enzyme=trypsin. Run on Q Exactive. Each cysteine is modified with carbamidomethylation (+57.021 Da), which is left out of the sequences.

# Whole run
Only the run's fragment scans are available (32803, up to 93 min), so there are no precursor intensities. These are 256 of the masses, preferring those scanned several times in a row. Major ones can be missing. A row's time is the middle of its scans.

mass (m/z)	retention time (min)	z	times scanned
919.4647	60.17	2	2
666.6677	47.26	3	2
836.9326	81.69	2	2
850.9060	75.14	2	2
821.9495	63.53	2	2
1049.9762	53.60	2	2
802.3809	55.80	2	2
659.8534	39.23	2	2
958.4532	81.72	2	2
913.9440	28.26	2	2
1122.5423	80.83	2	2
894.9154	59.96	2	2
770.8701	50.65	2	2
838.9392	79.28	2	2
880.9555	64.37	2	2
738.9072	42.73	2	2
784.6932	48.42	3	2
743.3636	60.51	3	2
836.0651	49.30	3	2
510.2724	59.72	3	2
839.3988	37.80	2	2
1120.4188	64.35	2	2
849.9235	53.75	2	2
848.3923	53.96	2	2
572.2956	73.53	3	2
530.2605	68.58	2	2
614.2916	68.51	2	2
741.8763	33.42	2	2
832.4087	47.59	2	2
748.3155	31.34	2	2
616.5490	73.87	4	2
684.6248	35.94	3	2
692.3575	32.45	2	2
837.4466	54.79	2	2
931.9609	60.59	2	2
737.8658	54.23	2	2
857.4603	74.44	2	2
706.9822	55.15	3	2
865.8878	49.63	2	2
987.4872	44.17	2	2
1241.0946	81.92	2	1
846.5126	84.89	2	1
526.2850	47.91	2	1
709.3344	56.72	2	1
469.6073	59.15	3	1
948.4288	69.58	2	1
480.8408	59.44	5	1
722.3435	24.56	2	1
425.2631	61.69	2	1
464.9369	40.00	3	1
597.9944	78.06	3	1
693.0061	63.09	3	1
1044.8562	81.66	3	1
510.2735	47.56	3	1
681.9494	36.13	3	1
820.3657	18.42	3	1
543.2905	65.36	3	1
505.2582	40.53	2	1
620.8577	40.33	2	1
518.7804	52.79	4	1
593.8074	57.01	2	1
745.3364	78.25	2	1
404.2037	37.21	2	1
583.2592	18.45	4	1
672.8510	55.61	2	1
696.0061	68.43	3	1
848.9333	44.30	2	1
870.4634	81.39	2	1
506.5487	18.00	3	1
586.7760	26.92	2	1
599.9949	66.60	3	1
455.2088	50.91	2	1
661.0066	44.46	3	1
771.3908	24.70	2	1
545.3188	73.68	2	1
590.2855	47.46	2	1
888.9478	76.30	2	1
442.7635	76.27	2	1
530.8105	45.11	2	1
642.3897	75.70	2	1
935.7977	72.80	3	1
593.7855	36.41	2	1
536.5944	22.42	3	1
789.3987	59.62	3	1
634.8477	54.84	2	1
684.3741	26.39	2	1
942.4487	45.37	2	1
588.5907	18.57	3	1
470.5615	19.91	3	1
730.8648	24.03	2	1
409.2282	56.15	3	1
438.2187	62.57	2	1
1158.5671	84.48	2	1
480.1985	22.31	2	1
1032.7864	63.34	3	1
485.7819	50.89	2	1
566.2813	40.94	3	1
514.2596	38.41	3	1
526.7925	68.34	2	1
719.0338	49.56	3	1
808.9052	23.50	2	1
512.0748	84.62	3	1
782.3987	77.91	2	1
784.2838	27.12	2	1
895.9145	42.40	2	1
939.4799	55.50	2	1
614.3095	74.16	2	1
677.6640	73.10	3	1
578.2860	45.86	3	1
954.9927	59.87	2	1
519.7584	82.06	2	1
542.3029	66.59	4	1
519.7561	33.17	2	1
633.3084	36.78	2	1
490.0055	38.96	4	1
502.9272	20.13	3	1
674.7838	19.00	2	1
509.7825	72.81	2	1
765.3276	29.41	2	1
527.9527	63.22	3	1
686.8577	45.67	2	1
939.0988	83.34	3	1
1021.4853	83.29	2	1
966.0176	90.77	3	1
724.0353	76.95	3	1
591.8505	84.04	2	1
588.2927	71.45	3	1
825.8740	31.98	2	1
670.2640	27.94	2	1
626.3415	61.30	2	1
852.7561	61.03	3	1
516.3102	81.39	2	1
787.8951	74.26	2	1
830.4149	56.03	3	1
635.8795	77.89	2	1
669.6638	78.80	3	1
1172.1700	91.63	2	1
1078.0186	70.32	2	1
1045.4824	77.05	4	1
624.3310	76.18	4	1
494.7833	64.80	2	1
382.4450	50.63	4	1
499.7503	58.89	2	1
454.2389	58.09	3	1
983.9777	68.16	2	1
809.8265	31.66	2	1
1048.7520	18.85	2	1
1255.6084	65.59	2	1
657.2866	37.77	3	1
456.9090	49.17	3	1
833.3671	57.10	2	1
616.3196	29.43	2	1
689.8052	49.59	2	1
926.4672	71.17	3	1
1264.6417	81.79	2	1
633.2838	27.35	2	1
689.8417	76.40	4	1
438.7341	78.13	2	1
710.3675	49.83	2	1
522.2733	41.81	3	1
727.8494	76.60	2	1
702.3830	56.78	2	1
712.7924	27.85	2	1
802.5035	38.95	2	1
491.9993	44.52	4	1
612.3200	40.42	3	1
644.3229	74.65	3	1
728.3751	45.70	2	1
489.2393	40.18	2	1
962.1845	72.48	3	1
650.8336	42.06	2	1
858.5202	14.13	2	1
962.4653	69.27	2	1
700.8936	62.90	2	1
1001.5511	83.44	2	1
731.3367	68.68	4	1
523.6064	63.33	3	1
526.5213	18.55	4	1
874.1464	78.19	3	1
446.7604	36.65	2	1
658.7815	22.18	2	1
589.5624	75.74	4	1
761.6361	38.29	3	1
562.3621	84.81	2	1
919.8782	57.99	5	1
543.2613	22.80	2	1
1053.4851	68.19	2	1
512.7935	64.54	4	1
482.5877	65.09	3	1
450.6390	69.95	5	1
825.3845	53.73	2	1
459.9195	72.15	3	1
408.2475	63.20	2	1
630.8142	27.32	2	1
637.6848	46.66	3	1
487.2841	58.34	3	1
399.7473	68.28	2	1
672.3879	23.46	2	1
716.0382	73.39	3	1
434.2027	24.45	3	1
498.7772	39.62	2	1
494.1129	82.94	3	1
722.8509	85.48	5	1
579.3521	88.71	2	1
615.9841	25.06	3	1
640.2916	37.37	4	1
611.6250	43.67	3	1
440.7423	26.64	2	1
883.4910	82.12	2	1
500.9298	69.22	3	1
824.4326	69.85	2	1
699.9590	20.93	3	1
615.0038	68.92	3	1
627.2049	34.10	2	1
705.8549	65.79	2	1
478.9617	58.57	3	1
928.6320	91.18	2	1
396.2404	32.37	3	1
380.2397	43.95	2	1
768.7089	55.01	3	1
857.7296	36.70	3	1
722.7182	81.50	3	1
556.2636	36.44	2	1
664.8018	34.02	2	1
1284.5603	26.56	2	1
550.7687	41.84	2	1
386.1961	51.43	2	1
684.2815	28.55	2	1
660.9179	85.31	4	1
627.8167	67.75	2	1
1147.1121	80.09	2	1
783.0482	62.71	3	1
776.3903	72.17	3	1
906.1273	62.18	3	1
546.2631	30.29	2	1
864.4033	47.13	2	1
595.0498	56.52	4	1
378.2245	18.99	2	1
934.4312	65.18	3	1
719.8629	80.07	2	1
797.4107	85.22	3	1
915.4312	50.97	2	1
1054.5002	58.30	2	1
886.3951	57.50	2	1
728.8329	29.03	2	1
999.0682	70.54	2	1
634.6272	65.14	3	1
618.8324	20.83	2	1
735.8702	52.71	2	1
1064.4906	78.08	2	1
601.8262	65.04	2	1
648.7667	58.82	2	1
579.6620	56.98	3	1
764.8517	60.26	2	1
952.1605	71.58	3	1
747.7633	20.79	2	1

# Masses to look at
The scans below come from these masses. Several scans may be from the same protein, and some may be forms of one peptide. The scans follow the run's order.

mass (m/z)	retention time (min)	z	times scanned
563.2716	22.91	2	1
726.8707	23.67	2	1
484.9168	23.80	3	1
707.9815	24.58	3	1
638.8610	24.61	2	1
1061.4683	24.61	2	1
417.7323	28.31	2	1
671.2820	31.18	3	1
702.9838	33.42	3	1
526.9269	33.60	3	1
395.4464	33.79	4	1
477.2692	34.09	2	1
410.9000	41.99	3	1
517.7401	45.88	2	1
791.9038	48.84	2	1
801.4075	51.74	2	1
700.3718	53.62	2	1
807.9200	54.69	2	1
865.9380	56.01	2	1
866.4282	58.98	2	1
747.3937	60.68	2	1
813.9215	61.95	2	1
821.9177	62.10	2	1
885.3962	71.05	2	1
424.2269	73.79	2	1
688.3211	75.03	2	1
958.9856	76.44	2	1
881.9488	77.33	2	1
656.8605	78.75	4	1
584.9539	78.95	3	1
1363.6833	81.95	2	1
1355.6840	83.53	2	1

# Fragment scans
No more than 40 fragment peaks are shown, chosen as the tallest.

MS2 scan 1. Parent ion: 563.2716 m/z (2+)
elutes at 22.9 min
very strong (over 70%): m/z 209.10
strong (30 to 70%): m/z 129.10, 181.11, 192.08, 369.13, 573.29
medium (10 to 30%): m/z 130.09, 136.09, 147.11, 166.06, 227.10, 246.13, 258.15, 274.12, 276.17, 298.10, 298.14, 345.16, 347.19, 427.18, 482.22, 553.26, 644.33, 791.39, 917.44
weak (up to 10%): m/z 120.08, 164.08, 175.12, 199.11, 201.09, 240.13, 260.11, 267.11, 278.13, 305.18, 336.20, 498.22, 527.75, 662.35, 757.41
Proposed sequence: HAALCVPDDK, 25%
Peak labels:
147.11	y1
573.29	y5
917.44	y8
209.10	b2
553.26	b5
129.10	y1-H2O
130.09	y1-NH3
181.11	a2
345.16	int ALC
427.18	int VPDD

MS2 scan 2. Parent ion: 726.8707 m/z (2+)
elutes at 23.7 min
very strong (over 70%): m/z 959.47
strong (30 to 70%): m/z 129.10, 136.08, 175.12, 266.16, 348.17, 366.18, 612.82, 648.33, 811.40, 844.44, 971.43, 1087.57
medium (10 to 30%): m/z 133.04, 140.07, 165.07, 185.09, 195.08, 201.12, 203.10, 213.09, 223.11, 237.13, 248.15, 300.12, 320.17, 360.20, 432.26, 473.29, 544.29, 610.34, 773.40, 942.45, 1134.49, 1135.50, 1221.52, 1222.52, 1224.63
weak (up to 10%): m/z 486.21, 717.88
Proposed sequence: EVHKDAYHIANR, 99%
Peak labels:
175.12	y1
360.20	y3
473.29	y4
610.34	y5
773.40	y6
844.44	y7
959.47	y8
1087.57	y9
544.29	y9++
1224.63	y10
612.82	y10++
366.18	b3
942.45	y8-NH3
348.17	b3-H2O
201.12	a2
237.13	int VH
266.16	int HK
136.08	imm Y

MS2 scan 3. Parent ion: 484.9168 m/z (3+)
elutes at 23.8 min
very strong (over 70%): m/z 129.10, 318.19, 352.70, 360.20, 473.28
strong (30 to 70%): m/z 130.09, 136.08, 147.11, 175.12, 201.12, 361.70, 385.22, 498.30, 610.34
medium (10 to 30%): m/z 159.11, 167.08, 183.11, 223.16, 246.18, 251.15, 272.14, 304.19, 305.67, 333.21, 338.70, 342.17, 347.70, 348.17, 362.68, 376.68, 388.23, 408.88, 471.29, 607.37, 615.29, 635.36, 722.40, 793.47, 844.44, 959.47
The same neutral mass as scan 2, at another charge and at about the same time. Recurring here: that scan's y1, y3, y4, y5, y7 and y8.
Proposed sequence: EVHKDAYHIANR, 99%
Peak labels:
175.12	y1
360.20	y3
473.28	y4
610.34	y5
305.67	y5++
844.44	y7
959.47	y8
408.88	y10+++
272.14	y2-NH3
348.17	b3-H2O
201.12	a2
136.08	imm Y
Probably co-isolated: RVEIHSVK (2+), giving y1 147.11, y2 246.18, y3 333.21, b3 385.22, b4 498.30, b5 635.36, b6 722.40

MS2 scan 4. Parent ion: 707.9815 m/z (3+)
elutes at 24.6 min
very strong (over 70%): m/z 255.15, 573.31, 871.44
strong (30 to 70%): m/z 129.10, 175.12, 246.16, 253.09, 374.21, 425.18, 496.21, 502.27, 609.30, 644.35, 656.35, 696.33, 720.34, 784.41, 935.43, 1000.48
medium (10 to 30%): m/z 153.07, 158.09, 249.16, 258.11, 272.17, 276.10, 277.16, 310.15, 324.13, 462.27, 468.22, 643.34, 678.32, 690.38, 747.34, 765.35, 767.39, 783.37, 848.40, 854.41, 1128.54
Proposed sequence: TAHDALSSM[Oxidation]QESQM[Oxidation]AQQAR, 99%
Peak labels:
175.12	y1
246.16	y2
374.21	y3
502.27	y4
573.31	y5
720.34	y6
848.40	y7
935.43	y8
468.22	y8++
310.15	b3
425.18	b4
496.21	b5
609.30	b6
696.33	b7
783.37	b8
158.09	y1-NH3
656.35	y6-CH4SO
784.41	y7-CH4SO
871.44	y8-CH4SO
1000.48	y9-CH4SO
1128.54	y10-CH4SO
678.32	b7-H2O
765.35	b8-H2O
253.09	int HD
258.11	int QE
276.10	int M[Oxidation]Q
324.13	int AHD

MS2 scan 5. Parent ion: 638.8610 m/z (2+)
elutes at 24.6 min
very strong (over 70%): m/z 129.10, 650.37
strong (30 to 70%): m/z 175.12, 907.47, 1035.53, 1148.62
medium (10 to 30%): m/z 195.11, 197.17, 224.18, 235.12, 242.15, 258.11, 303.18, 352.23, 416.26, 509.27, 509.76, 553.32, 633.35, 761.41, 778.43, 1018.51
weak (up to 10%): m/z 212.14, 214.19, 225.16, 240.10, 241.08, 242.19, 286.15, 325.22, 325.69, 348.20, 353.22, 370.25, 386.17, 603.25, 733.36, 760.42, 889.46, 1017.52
Proposed sequence: KLQEQPHIQR, 99%
Peak labels:
175.12	y1
303.18	y2
416.26	y3
553.32	y4
650.37	y5
325.69	y5++
778.43	y6
907.47	y7
1035.53	y8
1148.62	y9
242.19	b2
370.25	b3
286.15	y2-NH3
633.35	y5-NH3
761.41	y6-NH3
889.46	y7-H2O
1017.52	y8-H2O
1018.51	y8-NH3
509.27	y8-H2O++
509.76	y8-NH3++
224.18	b2-H2O
225.16	b2-NH3
352.23	b3-H2O
353.22	b3-NH3
214.19	a2
235.12	int PH
240.10	int QE-H2O
242.15	int LQ
258.11	int QE
348.20	int PHI
386.17	int QEQ

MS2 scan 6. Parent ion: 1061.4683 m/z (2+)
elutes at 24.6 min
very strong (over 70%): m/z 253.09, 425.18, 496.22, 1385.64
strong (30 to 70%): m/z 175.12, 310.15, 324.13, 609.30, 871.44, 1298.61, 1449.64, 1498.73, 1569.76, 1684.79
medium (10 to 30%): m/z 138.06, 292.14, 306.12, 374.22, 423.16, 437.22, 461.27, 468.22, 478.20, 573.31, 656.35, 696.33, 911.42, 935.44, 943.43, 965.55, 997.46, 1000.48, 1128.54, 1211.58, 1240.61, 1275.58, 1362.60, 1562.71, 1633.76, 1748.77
The same neutral mass as scan 4, at another charge and at about the same time. Shared peaks include that scan's b4, b5, b6, b7, y1, y3, y5 and y8.
Proposed sequence: TAHDALSSM[Oxidation]QESQM[Oxidation]AQQAR, 99%
Peak labels:
175.12	y1
374.22	y3
573.31	y5
935.44	y8
310.15	b3
425.18	b4
496.22	b5
609.30	b6
696.33	b7
656.35	y6-CH4SO
871.44	y8-CH4SO
1000.48	y9-CH4SO
1128.54	y10-CH4SO
1275.58	y11-CH4SO
1362.60	y12-CH4SO
1449.64	y13-CH4SO
1633.76	y15-CH4SO
292.14	b3-H2O
478.20	b5-H2O
468.22	a5
324.13	int AHD
437.22	int HDAL

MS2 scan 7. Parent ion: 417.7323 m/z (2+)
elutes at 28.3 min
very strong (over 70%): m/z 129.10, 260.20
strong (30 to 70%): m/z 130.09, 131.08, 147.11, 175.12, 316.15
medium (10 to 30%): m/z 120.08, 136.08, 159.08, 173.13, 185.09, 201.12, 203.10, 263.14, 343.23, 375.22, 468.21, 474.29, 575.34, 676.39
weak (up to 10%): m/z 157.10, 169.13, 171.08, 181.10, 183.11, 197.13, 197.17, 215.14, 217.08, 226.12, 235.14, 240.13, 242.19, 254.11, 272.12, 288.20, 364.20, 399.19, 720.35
Proposed sequence: ASTTVDLK, 99%
Peak labels:
147.11	y1
260.20	y2
375.22	y3
474.29	y4
575.34	y5
676.39	y6
159.08	b2
129.10	y1-H2O
130.09	y1-NH3
242.19	y2-H2O
131.08	a2
173.13	int TV-CO
183.11	int TV-H2O
185.09	int TT-H2O
201.12	int TV
203.10	int TT
316.15	int TVD

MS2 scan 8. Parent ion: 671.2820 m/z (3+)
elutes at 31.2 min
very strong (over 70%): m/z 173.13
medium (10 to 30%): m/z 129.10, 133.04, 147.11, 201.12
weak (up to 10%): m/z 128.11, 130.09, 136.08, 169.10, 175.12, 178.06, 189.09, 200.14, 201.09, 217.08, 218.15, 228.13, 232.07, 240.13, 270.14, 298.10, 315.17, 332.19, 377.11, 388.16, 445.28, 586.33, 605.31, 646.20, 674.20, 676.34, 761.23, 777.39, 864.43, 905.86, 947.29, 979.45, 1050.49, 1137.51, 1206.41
Proposed sequence: SLSECCHSADSTACLNAK selected as M+1, 99%
Peak labels:
147.11	y1
218.15	y2
332.19	y3
445.28	y4
605.31	y5
676.34	y6
777.39	y7
864.43	y8
979.45	y9
1050.49	y10
1137.51	y11
905.86	y16++
201.12	b2
129.10	y1-H2O
130.09	y1-NH3
200.14	y2-H2O
315.17	y3-NH3
270.14	b3-H2O
173.13	a2
189.09	int ST
217.08	int SE
228.13	int LN
232.07	int AC
298.10	int CH
377.11	int SEC
388.16	int CLN
133.04	imm C(cam)

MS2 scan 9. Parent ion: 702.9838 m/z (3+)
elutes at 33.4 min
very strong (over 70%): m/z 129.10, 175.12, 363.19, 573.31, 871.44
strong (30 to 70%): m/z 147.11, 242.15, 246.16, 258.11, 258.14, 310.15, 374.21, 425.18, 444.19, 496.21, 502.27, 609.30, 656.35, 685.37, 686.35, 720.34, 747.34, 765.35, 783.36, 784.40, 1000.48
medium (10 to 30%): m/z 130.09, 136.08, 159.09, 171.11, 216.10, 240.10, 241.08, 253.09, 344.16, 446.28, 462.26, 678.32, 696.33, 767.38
Proposed sequence: TAHDALSSMQESQM[Oxidation]AQQAR selected as M+1, 98%
Peak labels:
175.12	y1
246.16	y2
374.21	y3
502.27	y4
573.31	y5
720.34	y6
310.15	b3
425.18	b4
496.21	b5
609.30	b6
696.33	b7
783.36	b8
656.35	y6-CH4SO
871.44	y8-CH4SO
1000.48	y9-CH4SO
678.32	b7-H2O
765.35	b8-H2O
216.10	int SQ
240.10	int QE-H2O
253.09	int HD
258.11	int QE

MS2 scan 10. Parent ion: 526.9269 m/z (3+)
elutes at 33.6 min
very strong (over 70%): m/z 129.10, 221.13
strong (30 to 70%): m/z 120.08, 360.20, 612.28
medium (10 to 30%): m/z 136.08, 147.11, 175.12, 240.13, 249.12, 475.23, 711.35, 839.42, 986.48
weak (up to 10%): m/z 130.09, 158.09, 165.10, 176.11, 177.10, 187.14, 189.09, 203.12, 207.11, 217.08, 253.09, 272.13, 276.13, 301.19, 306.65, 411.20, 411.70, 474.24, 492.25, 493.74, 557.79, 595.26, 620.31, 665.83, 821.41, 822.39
Proposed sequence: TFSEKFQVHDANR, 99%
Peak labels:
175.12	y1
360.20	y3
475.23	y4
612.28	y5
306.65	y5++
711.35	y6
839.42	y7
986.48	y8
493.74	y8++
557.79	y9++
665.83	y11++
249.12	b2
158.09	y1-NH3
272.13	y2-NH3
595.26	y5-NH3
821.41	y7-H2O
822.39	y7-NH3
411.20	y7-H2O++
411.70	y7-NH3++
221.13	a2
189.09	int SE-CO
217.08	int SE
253.09	int HD
276.13	int FQ
492.25	int FSEK
120.08	imm F

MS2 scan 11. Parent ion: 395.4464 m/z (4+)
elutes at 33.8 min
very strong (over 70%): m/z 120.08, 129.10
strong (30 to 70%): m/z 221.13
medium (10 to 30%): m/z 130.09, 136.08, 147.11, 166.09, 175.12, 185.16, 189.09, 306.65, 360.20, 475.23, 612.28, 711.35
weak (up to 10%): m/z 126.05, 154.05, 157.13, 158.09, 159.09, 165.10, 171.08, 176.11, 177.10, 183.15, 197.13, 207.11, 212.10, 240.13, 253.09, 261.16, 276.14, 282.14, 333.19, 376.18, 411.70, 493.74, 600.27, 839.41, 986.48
The same neutral mass as scan 10, in a different charge state and at about the same time. Shared peaks include that scan's y3, y4, y5, y5++, y6, y7, y8 and y8++.
Proposed sequence: TFSEKFQVHDANR, 98%
Peak labels:
175.12	y1
360.20	y3
475.23	y4
612.28	y5
306.65	y5++
711.35	y6
839.41	y7
986.48	y8
493.74	y8++
158.09	y1-NH3
411.70	y7-NH3++
221.13	a2
253.09	int HD
276.14	int FQ
120.08	imm F

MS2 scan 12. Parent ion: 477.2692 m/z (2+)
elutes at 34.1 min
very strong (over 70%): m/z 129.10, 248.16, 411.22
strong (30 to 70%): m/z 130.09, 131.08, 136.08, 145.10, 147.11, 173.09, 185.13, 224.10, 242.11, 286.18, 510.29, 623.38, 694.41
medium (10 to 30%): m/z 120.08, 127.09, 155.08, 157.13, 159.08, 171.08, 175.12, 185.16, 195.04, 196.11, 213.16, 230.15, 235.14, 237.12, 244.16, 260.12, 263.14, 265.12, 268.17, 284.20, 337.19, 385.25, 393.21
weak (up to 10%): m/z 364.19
Proposed sequence: ASTALVYTK, 99%
Peak labels:
147.11	y1
248.16	y2
411.22	y3
510.29	y4
623.38	y5
694.41	y6
159.08	b2
260.12	b3
129.10	y1-H2O
130.09	y1-NH3
230.15	y2-H2O
393.21	y3-H2O
242.11	b3-H2O
131.08	a2
145.10	int TA-CO
155.08	int TA-H2O
157.13	int AL-CO
173.09	int TA
185.13	int AL
185.16	int LV-CO
213.16	int LV
235.14	int VY-CO
237.12	int YT-CO
263.14	int VY
265.12	int YT
268.17	int TAL-H2O
284.20	int ALV
286.18	int TAL
364.19	int VYT
385.25	int TALV
136.08	imm Y

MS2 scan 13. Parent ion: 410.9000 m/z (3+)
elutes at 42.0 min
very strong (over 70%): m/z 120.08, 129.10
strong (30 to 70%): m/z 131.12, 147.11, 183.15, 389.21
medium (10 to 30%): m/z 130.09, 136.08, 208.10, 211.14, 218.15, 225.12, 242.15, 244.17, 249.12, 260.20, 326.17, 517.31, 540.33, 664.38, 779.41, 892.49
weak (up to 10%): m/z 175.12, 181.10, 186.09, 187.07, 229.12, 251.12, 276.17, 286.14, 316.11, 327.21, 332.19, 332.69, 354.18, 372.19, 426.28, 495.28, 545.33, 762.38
Proposed sequence: LQPLDFKGNAK, 99%
Peak labels:
147.11	y1
218.15	y2
332.19	y3
389.21	y4
517.31	y5
664.38	y6
332.69	y6++
779.41	y7
892.49	y8
495.28	y9++
242.15	b2
129.10	y1-H2O
130.09	y1-NH3
372.19	y4-NH3
762.38	y7-NH3
225.12	b2-NH3
183.15	int PL-CO
211.14	int PL
229.12	int LD
276.17	int FK
326.17	int PLD
120.08	imm F

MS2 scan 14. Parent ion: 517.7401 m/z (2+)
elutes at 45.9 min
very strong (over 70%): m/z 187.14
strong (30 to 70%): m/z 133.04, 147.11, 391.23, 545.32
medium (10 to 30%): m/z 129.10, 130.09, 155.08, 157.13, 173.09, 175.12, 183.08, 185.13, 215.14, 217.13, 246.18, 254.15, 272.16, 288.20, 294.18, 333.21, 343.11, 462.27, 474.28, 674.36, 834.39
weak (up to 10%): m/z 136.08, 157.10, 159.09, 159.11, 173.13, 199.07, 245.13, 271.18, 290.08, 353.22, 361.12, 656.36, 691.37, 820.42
Proposed sequence: EACEAWLR, 99%
Peak labels:
175.12	y1
288.20	y2
474.28	y3
545.32	y4
674.36	y5
834.39	y6
361.12	b3
271.18	y2-NH3
656.36	y5-H2O
183.08	b2-H2O
343.11	b3-H2O
173.09	a2
133.04	imm C(cam)
159.09	imm W
Probably co-isolated: TLESAAAPFK (2+), giving y1 147.11, b2 215.14, y2 294.18, y3 391.23, y4 462.27, y7 691.37, y8 820.42

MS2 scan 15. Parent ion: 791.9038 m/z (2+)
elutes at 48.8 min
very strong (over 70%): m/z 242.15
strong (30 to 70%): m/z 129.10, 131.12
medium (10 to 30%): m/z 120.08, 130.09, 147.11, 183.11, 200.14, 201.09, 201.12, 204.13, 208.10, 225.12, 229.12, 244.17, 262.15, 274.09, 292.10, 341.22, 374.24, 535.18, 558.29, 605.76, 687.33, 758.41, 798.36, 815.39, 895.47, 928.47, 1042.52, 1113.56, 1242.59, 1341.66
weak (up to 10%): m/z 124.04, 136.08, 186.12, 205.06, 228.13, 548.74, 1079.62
Proposed sequence: LQVEANIQEDGT[Dehydrated]GVK, 45%; else LQVEANIQED[Dehydrated]GTGVK, 40%
Peak labels (top candidate):
147.11	y1
558.29	y6
687.33	y7
815.39	y8
928.47	y9
1042.52	y10
1113.56	y11
1242.59	y12
1341.66	y13
242.15	b2
341.22	b3
129.10	y1-H2O
130.09	y1-NH3
798.36	y8-NH3
225.12	b2-NH3
200.14	int QV-CO
201.09	int EA
201.12	int VE-CO
228.13	int QV
229.12	int VE

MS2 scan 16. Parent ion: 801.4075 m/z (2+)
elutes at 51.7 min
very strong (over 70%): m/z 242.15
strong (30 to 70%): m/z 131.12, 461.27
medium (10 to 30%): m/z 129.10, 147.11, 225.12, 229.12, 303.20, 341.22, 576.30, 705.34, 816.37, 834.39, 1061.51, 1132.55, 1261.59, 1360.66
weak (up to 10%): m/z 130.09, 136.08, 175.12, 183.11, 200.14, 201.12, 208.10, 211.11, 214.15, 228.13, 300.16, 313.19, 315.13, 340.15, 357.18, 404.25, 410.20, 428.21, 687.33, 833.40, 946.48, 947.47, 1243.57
Proposed sequence: LQVEAN[Deamidated]IQEDGTGVK, 75%; else LQVEANIQ[Deamidated]EDGTGVK, 25%
Peak labels (top candidate):
147.11	y1
303.20	y3
404.25	y4
461.27	y5
576.30	y6
705.34	y7
833.40	y8
946.48	y9
1061.51	y10
1132.55	y11
1261.59	y12
1360.66	y13
242.15	b2
341.22	b3
129.10	y1-H2O
130.09	y1-NH3
687.33	y7-H2O
816.37	y8-NH3
1243.57	y12-H2O
225.12	b2-NH3
214.15	a2
200.14	int QV-CO
201.12	int VE-CO
211.11	int VE-H2O
228.13	int QV
229.12	int VE
300.16	int VEA
357.18	int QVE
428.21	int QVEA

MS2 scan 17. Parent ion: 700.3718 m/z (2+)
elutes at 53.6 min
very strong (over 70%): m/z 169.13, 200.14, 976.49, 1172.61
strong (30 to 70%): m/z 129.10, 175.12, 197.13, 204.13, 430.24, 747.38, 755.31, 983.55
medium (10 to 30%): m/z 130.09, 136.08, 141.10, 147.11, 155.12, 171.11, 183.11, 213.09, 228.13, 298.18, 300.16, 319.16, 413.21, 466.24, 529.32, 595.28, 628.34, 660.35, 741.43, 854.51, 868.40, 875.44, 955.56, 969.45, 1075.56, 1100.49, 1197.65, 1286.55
Proposed sequence: NIPVTQSMVPSAR, 99%
Peak labels:
175.12	y1
430.24	y4
660.35	y6
747.38	y7
875.44	y8
976.49	y9
1075.56	y10
1172.61	y11
228.13	b2
413.21	y4-NH3
200.14	a2
169.13	int PV-CO
197.13	int PV
298.18	int PVT

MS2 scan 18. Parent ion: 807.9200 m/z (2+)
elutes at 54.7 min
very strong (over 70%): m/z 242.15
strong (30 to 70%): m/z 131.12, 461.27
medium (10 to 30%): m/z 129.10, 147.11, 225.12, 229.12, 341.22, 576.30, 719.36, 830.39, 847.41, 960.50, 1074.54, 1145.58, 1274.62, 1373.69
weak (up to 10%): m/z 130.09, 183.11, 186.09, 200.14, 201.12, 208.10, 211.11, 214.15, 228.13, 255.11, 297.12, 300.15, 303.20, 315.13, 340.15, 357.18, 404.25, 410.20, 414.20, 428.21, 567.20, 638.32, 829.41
Proposed sequence: LQVEANIQE[Methyl]DGTGVK, 90%
Peak labels:
147.11	y1
303.20	y3
404.25	y4
461.27	y5
576.30	y6
719.36	y7
847.41	y8
960.50	y9
1074.54	y10
1145.58	y11
1274.62	y12
1373.69	y13
242.15	b2
341.22	b3
129.10	y1-H2O
130.09	y1-NH3
829.41	y8-H2O
830.39	y8-NH3
225.12	b2-NH3
638.32	b6-NH3
214.15	a2
186.09	int AN
200.14	int QV-CO
201.12	int VE-CO
211.11	int VE-H2O
228.13	int QV
229.12	int VE
297.12	int EAN-H2O
300.15	int VEA
315.13	int EAN
357.18	int QVE
414.20	int VEAN
428.21	int QVEA

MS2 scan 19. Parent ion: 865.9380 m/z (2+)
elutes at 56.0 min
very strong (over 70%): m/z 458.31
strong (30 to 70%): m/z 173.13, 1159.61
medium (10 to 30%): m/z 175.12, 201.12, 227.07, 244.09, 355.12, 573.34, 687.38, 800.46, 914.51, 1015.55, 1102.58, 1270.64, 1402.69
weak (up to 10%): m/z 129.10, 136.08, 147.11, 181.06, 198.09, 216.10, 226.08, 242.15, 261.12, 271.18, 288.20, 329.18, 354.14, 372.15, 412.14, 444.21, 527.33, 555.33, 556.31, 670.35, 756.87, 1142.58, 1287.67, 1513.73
Proposed sequence: SIQDQGSTNLNDGLLR, 99%
Peak labels:
175.12	y1
288.20	y2
458.31	y4
573.34	y5
687.38	y6
800.46	y7
914.51	y8
1015.55	y9
1102.58	y10
1159.61	y11
1287.67	y12
1402.69	y13
201.12	b2
329.18	b3
444.21	b4
271.18	y2-NH3
555.33	y5-H2O
556.31	y5-NH3
670.35	y6-NH3
1142.58	y11-NH3
1270.64	y12-NH3
1513.73	y14-NH3
756.87	y14-H2O++
173.13	a2
198.09	int TN-H2O
216.10	int TN
242.15	int IQ
244.09	int QD
372.15	int QDQ

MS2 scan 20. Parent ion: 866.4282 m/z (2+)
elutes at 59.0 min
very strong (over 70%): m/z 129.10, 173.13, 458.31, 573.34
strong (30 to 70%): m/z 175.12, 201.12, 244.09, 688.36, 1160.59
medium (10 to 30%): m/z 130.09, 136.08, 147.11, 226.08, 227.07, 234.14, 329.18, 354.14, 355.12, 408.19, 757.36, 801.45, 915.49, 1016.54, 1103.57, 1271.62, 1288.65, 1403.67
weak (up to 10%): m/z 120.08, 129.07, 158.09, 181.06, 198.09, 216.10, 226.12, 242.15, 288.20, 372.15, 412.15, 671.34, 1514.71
Relative to scan 19, this peptide measures about 0.98 Da heavier. Shared peaks include scan 19's b2, b3, y1, y2, y4 and y5. Moved by the same mass: scan 19's y6 to 688.36, y7 to 801.45, y8 to 915.49, y9 to 1016.54, y10 to 1103.57.
Proposed sequence: SIQDQGSTNLN[Deamidated]DGLLR, 99%
Peak labels:
175.12	y1
288.20	y2
458.31	y4
573.34	y5
688.36	y6
801.45	y7
915.49	y8
1016.54	y9
1103.57	y10
1160.59	y11
1288.65	y12
1403.67	y13
201.12	b2
329.18	b3
158.09	y1-NH3
671.34	y6-NH3
1271.62	y12-NH3
1514.71	y14-NH3
173.13	a2
198.09	int TN-H2O
216.10	int TN
242.15	int IQ
244.09	int QD
372.15	int QDQ

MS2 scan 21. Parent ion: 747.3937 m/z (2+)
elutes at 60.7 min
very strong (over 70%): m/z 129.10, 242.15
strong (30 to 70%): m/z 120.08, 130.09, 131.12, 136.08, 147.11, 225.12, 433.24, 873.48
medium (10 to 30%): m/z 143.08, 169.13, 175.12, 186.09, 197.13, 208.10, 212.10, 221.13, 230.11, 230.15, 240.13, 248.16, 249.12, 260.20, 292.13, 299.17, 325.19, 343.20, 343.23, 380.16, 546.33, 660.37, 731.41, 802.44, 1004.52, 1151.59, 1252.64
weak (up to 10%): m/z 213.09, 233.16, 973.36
Proposed sequence: IQTFMAAANIGQTK, 99%
Peak labels:
147.11	y1
248.16	y2
433.24	y4
546.33	y5
660.37	y6
731.41	y7
802.44	y8
873.48	y9
1004.52	y10
1151.59	y11
1252.64	y12
242.15	b2
343.20	b3
129.10	y1-H2O
130.09	y1-NH3
230.15	y2-H2O
225.12	b2-NH3
325.19	b3-H2O
143.08	int AA
186.09	int AN
212.10	int QT-H2O
221.13	int TF-CO
230.11	int QT
249.12	int TF
299.17	int ANI
120.08	imm F

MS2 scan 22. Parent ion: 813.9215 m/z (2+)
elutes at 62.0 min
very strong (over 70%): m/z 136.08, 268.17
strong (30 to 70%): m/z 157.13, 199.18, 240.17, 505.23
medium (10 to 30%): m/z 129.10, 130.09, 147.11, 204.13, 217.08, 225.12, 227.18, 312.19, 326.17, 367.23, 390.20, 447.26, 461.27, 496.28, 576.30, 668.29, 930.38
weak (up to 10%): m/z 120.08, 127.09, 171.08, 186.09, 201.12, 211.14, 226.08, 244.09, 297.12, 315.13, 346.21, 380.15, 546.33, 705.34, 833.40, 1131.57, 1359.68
Relative to scan 18, this peptide measures about 12.00 Da heavier. The peaks in common include scan 18's y1, y5 and y6.
Proposed sequence: [Delta:H(2)C(2)]-LQVEANIQEDGTGVK, 90%
Peak labels:
147.11	y1
461.27	y5
576.30	y6
705.34	y7
833.40	y8
1131.57	y11
1359.68	y13
268.17	b2
367.23	b3
496.28	b4
129.10	y1-H2O
130.09	y1-NH3
240.17	a2
297.12	int EAN-H2O
315.13	int EAN

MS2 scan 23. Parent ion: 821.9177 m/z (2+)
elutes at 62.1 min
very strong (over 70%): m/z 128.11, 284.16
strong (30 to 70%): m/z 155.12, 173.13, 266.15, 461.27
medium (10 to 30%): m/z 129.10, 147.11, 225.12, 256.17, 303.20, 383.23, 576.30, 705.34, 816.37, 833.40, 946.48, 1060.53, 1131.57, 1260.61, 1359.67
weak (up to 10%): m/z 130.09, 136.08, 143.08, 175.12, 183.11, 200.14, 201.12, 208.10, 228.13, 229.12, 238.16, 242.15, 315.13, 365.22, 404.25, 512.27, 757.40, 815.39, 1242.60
Compared with scan 22, the neutral mass is about 15.99 Da heavier. Shared peaks include that scan's y1, y5, y6, y7, y8, y11 and y13. Moved by the same mass: scan 22's b2 to 284.16, b3 to 383.23, b4 to 512.27.
Proposed sequence: [Acetyl]-LQVEANIQEDGTGVK, 80%
Peak labels:
147.11	y1
303.20	y3
404.25	y4
461.27	y5
576.30	y6
705.34	y7
833.40	y8
946.48	y9
1060.53	y10
1131.57	y11
1260.61	y12
1359.67	y13
284.16	b2
383.23	b3
512.27	b4
129.10	y1-H2O
130.09	y1-NH3
815.39	y8-H2O
816.37	y8-NH3
1242.60	y12-H2O
266.15	b2-H2O
365.22	b3-H2O
128.11	a1
256.17	a2
200.14	int QV-CO
201.12	int VE-CO
228.13	int QV
229.12	int VE
242.15	int IQ
315.13	int EAN

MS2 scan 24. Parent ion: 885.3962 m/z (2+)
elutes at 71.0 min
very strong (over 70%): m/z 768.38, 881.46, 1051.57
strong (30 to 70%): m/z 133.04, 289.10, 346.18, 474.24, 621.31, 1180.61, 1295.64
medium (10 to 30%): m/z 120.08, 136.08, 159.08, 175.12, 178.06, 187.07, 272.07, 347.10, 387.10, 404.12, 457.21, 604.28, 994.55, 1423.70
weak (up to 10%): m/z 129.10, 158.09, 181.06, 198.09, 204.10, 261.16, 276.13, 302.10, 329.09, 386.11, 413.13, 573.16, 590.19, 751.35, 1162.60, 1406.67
Proposed sequence: GECQDEGILFFQGNR, 99%
Peak labels:
175.12	y1
346.18	y3
474.24	y4
621.31	y5
768.38	y6
881.46	y7
994.55	y8
1051.57	y9
1180.61	y10
1295.64	y11
1423.70	y12
187.07	b2
347.10	b3
590.19	b5
158.09	y1-NH3
457.21	y4-NH3
604.28	y5-NH3
751.35	y6-NH3
1162.60	y10-H2O
1406.67	y12-NH3
329.09	b3-H2O
573.16	b5-NH3
159.08	a2
261.16	int LF
276.13	int FQ
289.10	int CQ
302.10	int DEG
404.12	int CQD
120.08	imm F
133.04	imm C(cam)

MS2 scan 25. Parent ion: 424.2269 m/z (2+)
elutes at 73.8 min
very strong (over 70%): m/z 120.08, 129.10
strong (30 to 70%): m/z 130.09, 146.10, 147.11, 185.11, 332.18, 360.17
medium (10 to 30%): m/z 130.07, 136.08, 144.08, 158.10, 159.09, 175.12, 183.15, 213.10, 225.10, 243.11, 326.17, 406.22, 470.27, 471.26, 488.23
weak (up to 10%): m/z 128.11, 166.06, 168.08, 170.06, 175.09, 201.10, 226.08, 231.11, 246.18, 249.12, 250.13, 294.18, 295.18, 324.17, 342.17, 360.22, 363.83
Proposed sequence: KCAQNVK, 95%
Peak labels:
147.11	y1
246.18	y2
360.22	y3
360.17	b3
488.23	b4
129.10	y1-H2O
130.09	y1-NH3
470.27	y4-H2O
471.26	y4-NH3
332.18	a3
342.17	int QNV

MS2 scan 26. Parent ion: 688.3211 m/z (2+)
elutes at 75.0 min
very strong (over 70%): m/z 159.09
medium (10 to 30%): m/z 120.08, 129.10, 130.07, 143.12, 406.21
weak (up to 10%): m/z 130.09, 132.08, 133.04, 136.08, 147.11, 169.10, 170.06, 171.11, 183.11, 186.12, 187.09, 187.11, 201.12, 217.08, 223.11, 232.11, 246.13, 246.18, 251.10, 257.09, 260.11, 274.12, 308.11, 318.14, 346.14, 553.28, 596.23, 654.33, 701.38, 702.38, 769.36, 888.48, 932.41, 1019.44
Proposed sequence: GLWSYDTFCVK, 99%
Peak labels:
147.11	y1
246.18	y2
406.21	y3
553.28	y4
654.33	y5
769.36	y6
932.41	y7
1019.44	y8
171.11	b2
129.10	y1-H2O
130.09	y1-NH3
143.12	a2
217.08	int DT
223.11	int SY-CO
232.11	int CV-CO
246.13	int WS-CO
251.10	int SY
260.11	int CV
274.12	int WS
308.11	int FC
120.08	imm F
133.04	imm C(cam)
136.08	imm Y
159.09	imm W

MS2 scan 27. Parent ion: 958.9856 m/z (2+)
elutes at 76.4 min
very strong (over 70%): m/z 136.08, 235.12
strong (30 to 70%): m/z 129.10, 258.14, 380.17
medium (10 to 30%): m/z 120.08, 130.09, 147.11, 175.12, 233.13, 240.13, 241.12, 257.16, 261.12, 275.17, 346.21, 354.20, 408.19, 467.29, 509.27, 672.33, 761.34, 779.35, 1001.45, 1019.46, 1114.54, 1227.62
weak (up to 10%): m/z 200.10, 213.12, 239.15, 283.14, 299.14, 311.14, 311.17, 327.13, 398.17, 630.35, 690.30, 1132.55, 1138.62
Proposed sequence: HPYFYAPE[Methyl]LLYYAQK, 90%
Peak labels:
147.11	y1
275.17	y2
346.21	y3
509.27	y4
672.33	y5
1138.62	y9
235.12	b2
779.35	b6
1019.46	b8
1132.55	b9
129.10	y1-H2O
130.09	y1-NH3
257.16	y2-H2O
258.14	y2-NH3
380.17	b3-H2O
690.30	b5-H2O
761.34	b6-H2O
1001.45	b8-H2O
1114.54	b9-H2O
1227.62	b10-H2O
200.10	int AQ
213.12	int PE[Methyl]-CO
233.13	int PY-CO
241.12	int PE[Methyl]
261.12	int PY
283.14	int YF-CO
299.14	int YY-CO
311.14	int YF
327.13	int YY
354.20	int PE[Methyl]L
398.17	int YYA
408.19	int PYF
467.29	int PE[Methyl]LL
630.35	int PE[Methyl]LLY
120.08	imm F
136.08	imm Y

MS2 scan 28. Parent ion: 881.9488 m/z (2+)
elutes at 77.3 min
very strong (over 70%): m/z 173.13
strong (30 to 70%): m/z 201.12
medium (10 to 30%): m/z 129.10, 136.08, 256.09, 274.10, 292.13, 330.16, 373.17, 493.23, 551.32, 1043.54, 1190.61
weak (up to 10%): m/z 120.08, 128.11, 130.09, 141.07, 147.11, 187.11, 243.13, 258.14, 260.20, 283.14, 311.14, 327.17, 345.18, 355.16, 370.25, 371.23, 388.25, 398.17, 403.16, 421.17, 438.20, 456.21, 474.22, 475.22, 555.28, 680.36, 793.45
Proposed sequence: TVGTDVFYSLEYQIK, 98%
Peak labels:
147.11	y1
260.20	y2
388.25	y3
551.32	y4
680.36	y5
793.45	y6
1043.54	y8
1190.61	y9
201.12	b2
258.14	b3
129.10	y1-H2O
130.09	y1-NH3
370.25	y3-H2O
371.23	y3-NH3
456.21	b5-H2O
555.28	b6-H2O
173.13	a2
243.13	int LE
256.09	int GTD-H2O
274.10	int GTD
283.14	int FY-CO
292.13	int YQ
311.14	int FY
330.16	int SLE
373.17	int VGTD
398.17	int FYS
403.16	int EYQ-H2O
421.17	int EYQ
493.23	int YSLE
120.08	imm F
136.08	imm Y

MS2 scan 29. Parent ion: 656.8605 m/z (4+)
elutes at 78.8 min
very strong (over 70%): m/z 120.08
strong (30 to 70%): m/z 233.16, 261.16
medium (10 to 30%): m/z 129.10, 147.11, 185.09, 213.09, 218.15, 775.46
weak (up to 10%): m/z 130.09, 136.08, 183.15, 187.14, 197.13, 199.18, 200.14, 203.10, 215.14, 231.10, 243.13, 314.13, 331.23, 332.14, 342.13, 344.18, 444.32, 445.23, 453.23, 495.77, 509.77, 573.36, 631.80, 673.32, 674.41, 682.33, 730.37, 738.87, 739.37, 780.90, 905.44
Proposed sequence: FLLPDEGKLQHLEDTLTTELIAK, 90%
Peak labels:
147.11	y1
218.15	y2
331.23	y3
444.32	y4
573.36	y5
674.41	y6
775.46	y7
261.16	b2
129.10	y1-H2O
130.09	y1-NH3
200.14	y2-H2O
233.16	a2
185.09	int PD-CO
187.14	int TL-CO
197.13	int TL-H2O
203.10	int TT
213.09	int PD
215.14	int TL
231.10	int TE
243.13	int LE
314.13	int TTE-H2O
332.14	int TTE
342.13	int PDE
344.18	int TEL
445.23	int LTTE
120.08	imm F

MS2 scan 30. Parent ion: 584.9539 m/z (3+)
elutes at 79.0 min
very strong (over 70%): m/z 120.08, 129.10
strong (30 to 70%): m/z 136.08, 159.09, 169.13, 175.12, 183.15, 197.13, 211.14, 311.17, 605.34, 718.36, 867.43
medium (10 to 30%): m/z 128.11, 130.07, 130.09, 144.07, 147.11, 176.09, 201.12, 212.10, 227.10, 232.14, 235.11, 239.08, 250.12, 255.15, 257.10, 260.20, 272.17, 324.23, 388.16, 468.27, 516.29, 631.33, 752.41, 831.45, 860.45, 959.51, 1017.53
Proposed sequence: [Delta:H(2)C(2)]-VANYFDWISYHVGR, 90%
Peak labels:
175.12	y1
232.14	y2
468.27	y4
631.33	y5
718.36	y6
831.45	y7
1017.53	y8
197.13	b2
311.17	b3
169.13	a2
201.12	int IS
388.16	int SYH
120.08	imm F
136.08	imm Y
159.09	imm W

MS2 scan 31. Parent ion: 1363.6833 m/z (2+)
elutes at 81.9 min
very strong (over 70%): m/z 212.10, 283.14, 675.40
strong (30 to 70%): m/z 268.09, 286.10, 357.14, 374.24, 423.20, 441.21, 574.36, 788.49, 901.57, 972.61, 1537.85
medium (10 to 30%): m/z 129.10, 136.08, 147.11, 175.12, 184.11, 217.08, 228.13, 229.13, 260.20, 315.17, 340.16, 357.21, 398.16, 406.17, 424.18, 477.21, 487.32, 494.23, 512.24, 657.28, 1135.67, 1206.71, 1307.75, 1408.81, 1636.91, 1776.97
Proposed sequence: DTSAPNAGTAGM[Oxidation]VETTAYALLTSLNLK, 99%
Peak labels:
147.11	y1
260.20	y2
374.24	y3
487.32	y4
574.36	y5
675.40	y6
788.49	y7
901.57	y8
972.61	y9
1135.67	y10
1206.71	y11
1307.75	y12
1408.81	y13
1537.85	y14
1636.91	y15
217.08	b2
657.28	b7
129.10	y1-H2O
357.21	y3-NH3
1776.97	y17-CH4SO
286.10	b3-H2O
357.14	b4-H2O
184.11	int PN-CO
212.10	int PN
228.13	int LN
283.14	int APN
315.17	int SLN
340.16	int PNAG
441.21	int PNAGT
512.24	int PNAGTA
136.08	imm Y

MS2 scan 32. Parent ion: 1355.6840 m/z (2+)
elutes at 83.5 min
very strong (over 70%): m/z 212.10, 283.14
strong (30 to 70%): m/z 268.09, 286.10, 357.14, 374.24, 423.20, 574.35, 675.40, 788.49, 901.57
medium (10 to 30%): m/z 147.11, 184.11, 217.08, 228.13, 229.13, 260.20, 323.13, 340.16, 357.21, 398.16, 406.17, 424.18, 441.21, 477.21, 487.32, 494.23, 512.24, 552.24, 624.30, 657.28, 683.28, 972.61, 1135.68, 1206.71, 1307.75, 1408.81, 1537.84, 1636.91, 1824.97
Against scan 31, this peptide measures about 16.00 Da lighter. Shared peaks include scan 31's y8, y9, y10, y11, y12, y13, y14 and y15.
Proposed sequence: DTSAPNAGTAGMVETTAYALLTSLNLK, 99%
Peak labels:
147.11	y1
260.20	y2
374.24	y3
487.32	y4
574.35	y5
675.40	y6
788.49	y7
901.57	y8
972.61	y9
1135.68	y10
1206.71	y11
1307.75	y12
1408.81	y13
1537.84	y14
1636.91	y15
1824.97	y17
217.08	b2
657.28	b7
357.21	y3-NH3
286.10	b3-H2O
357.14	b4-H2O
184.11	int PN-CO
212.10	int PN
228.13	int LN
283.14	int APN
340.16	int PNAG
441.21	int PNAGT
512.24	int PNAGTA

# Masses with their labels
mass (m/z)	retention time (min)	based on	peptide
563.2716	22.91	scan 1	HAALCVPDDK (only a guess)
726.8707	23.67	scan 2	EVHKDAYHIANR
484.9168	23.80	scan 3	EVHKDAYHIANR
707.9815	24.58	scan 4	TAHDALSSM[Oxidation]QESQM[Oxidation]AQQAR
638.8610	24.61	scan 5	KLQEQPHIQR
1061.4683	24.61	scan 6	TAHDALSSM[Oxidation]QESQM[Oxidation]AQQAR
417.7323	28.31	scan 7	ASTTVDLK
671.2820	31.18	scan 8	SLSECCHSADSTACLNAK selected as M+1
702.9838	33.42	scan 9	TAHDALSSMQESQM[Oxidation]AQQAR selected as M+1
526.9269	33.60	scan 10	TFSEKFQVHDANR
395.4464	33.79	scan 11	TFSEKFQVHDANR
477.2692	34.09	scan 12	ASTALVYTK
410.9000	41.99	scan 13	LQPLDFKGNAK
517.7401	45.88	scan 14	EACEAWLR
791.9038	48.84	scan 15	LQVEANIQEDGT[Dehydrated]GVK (site uncertain)
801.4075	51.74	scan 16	LQVEAN[Deamidated]IQEDGTGVK (site uncertain)
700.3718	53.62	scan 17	NIPVTQSMVPSAR
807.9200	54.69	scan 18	LQVEANIQE[Methyl]DGTGVK
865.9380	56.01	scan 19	SIQDQGSTNLNDGLLR
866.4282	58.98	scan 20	SIQDQGSTNLN[Deamidated]DGLLR
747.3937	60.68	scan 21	IQTFMAAANIGQTK
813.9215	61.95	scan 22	[Delta:H(2)C(2)]-LQVEANIQEDGTGVK
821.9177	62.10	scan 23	[Acetyl]-LQVEANIQEDGTGVK (uncertain)
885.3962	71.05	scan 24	GECQDEGILFFQGNR
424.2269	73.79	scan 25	KCAQNVK
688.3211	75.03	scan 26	GLWSYDTFCVK
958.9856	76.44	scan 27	HPYFYAPE[Methyl]LLYYAQK
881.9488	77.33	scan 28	TVGTDVFYSLEYQIK
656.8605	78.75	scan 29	FLLPDEGKLQHLEDTLTTELIAK
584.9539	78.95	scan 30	[Delta:H(2)C(2)]-VANYFDWISYHVGR
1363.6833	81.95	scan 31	DTSAPNAGTAGM[Oxidation]VETTAYALLTSLNLK
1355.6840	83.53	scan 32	DTSAPNAGTAGMVETTAYALLTSLNLK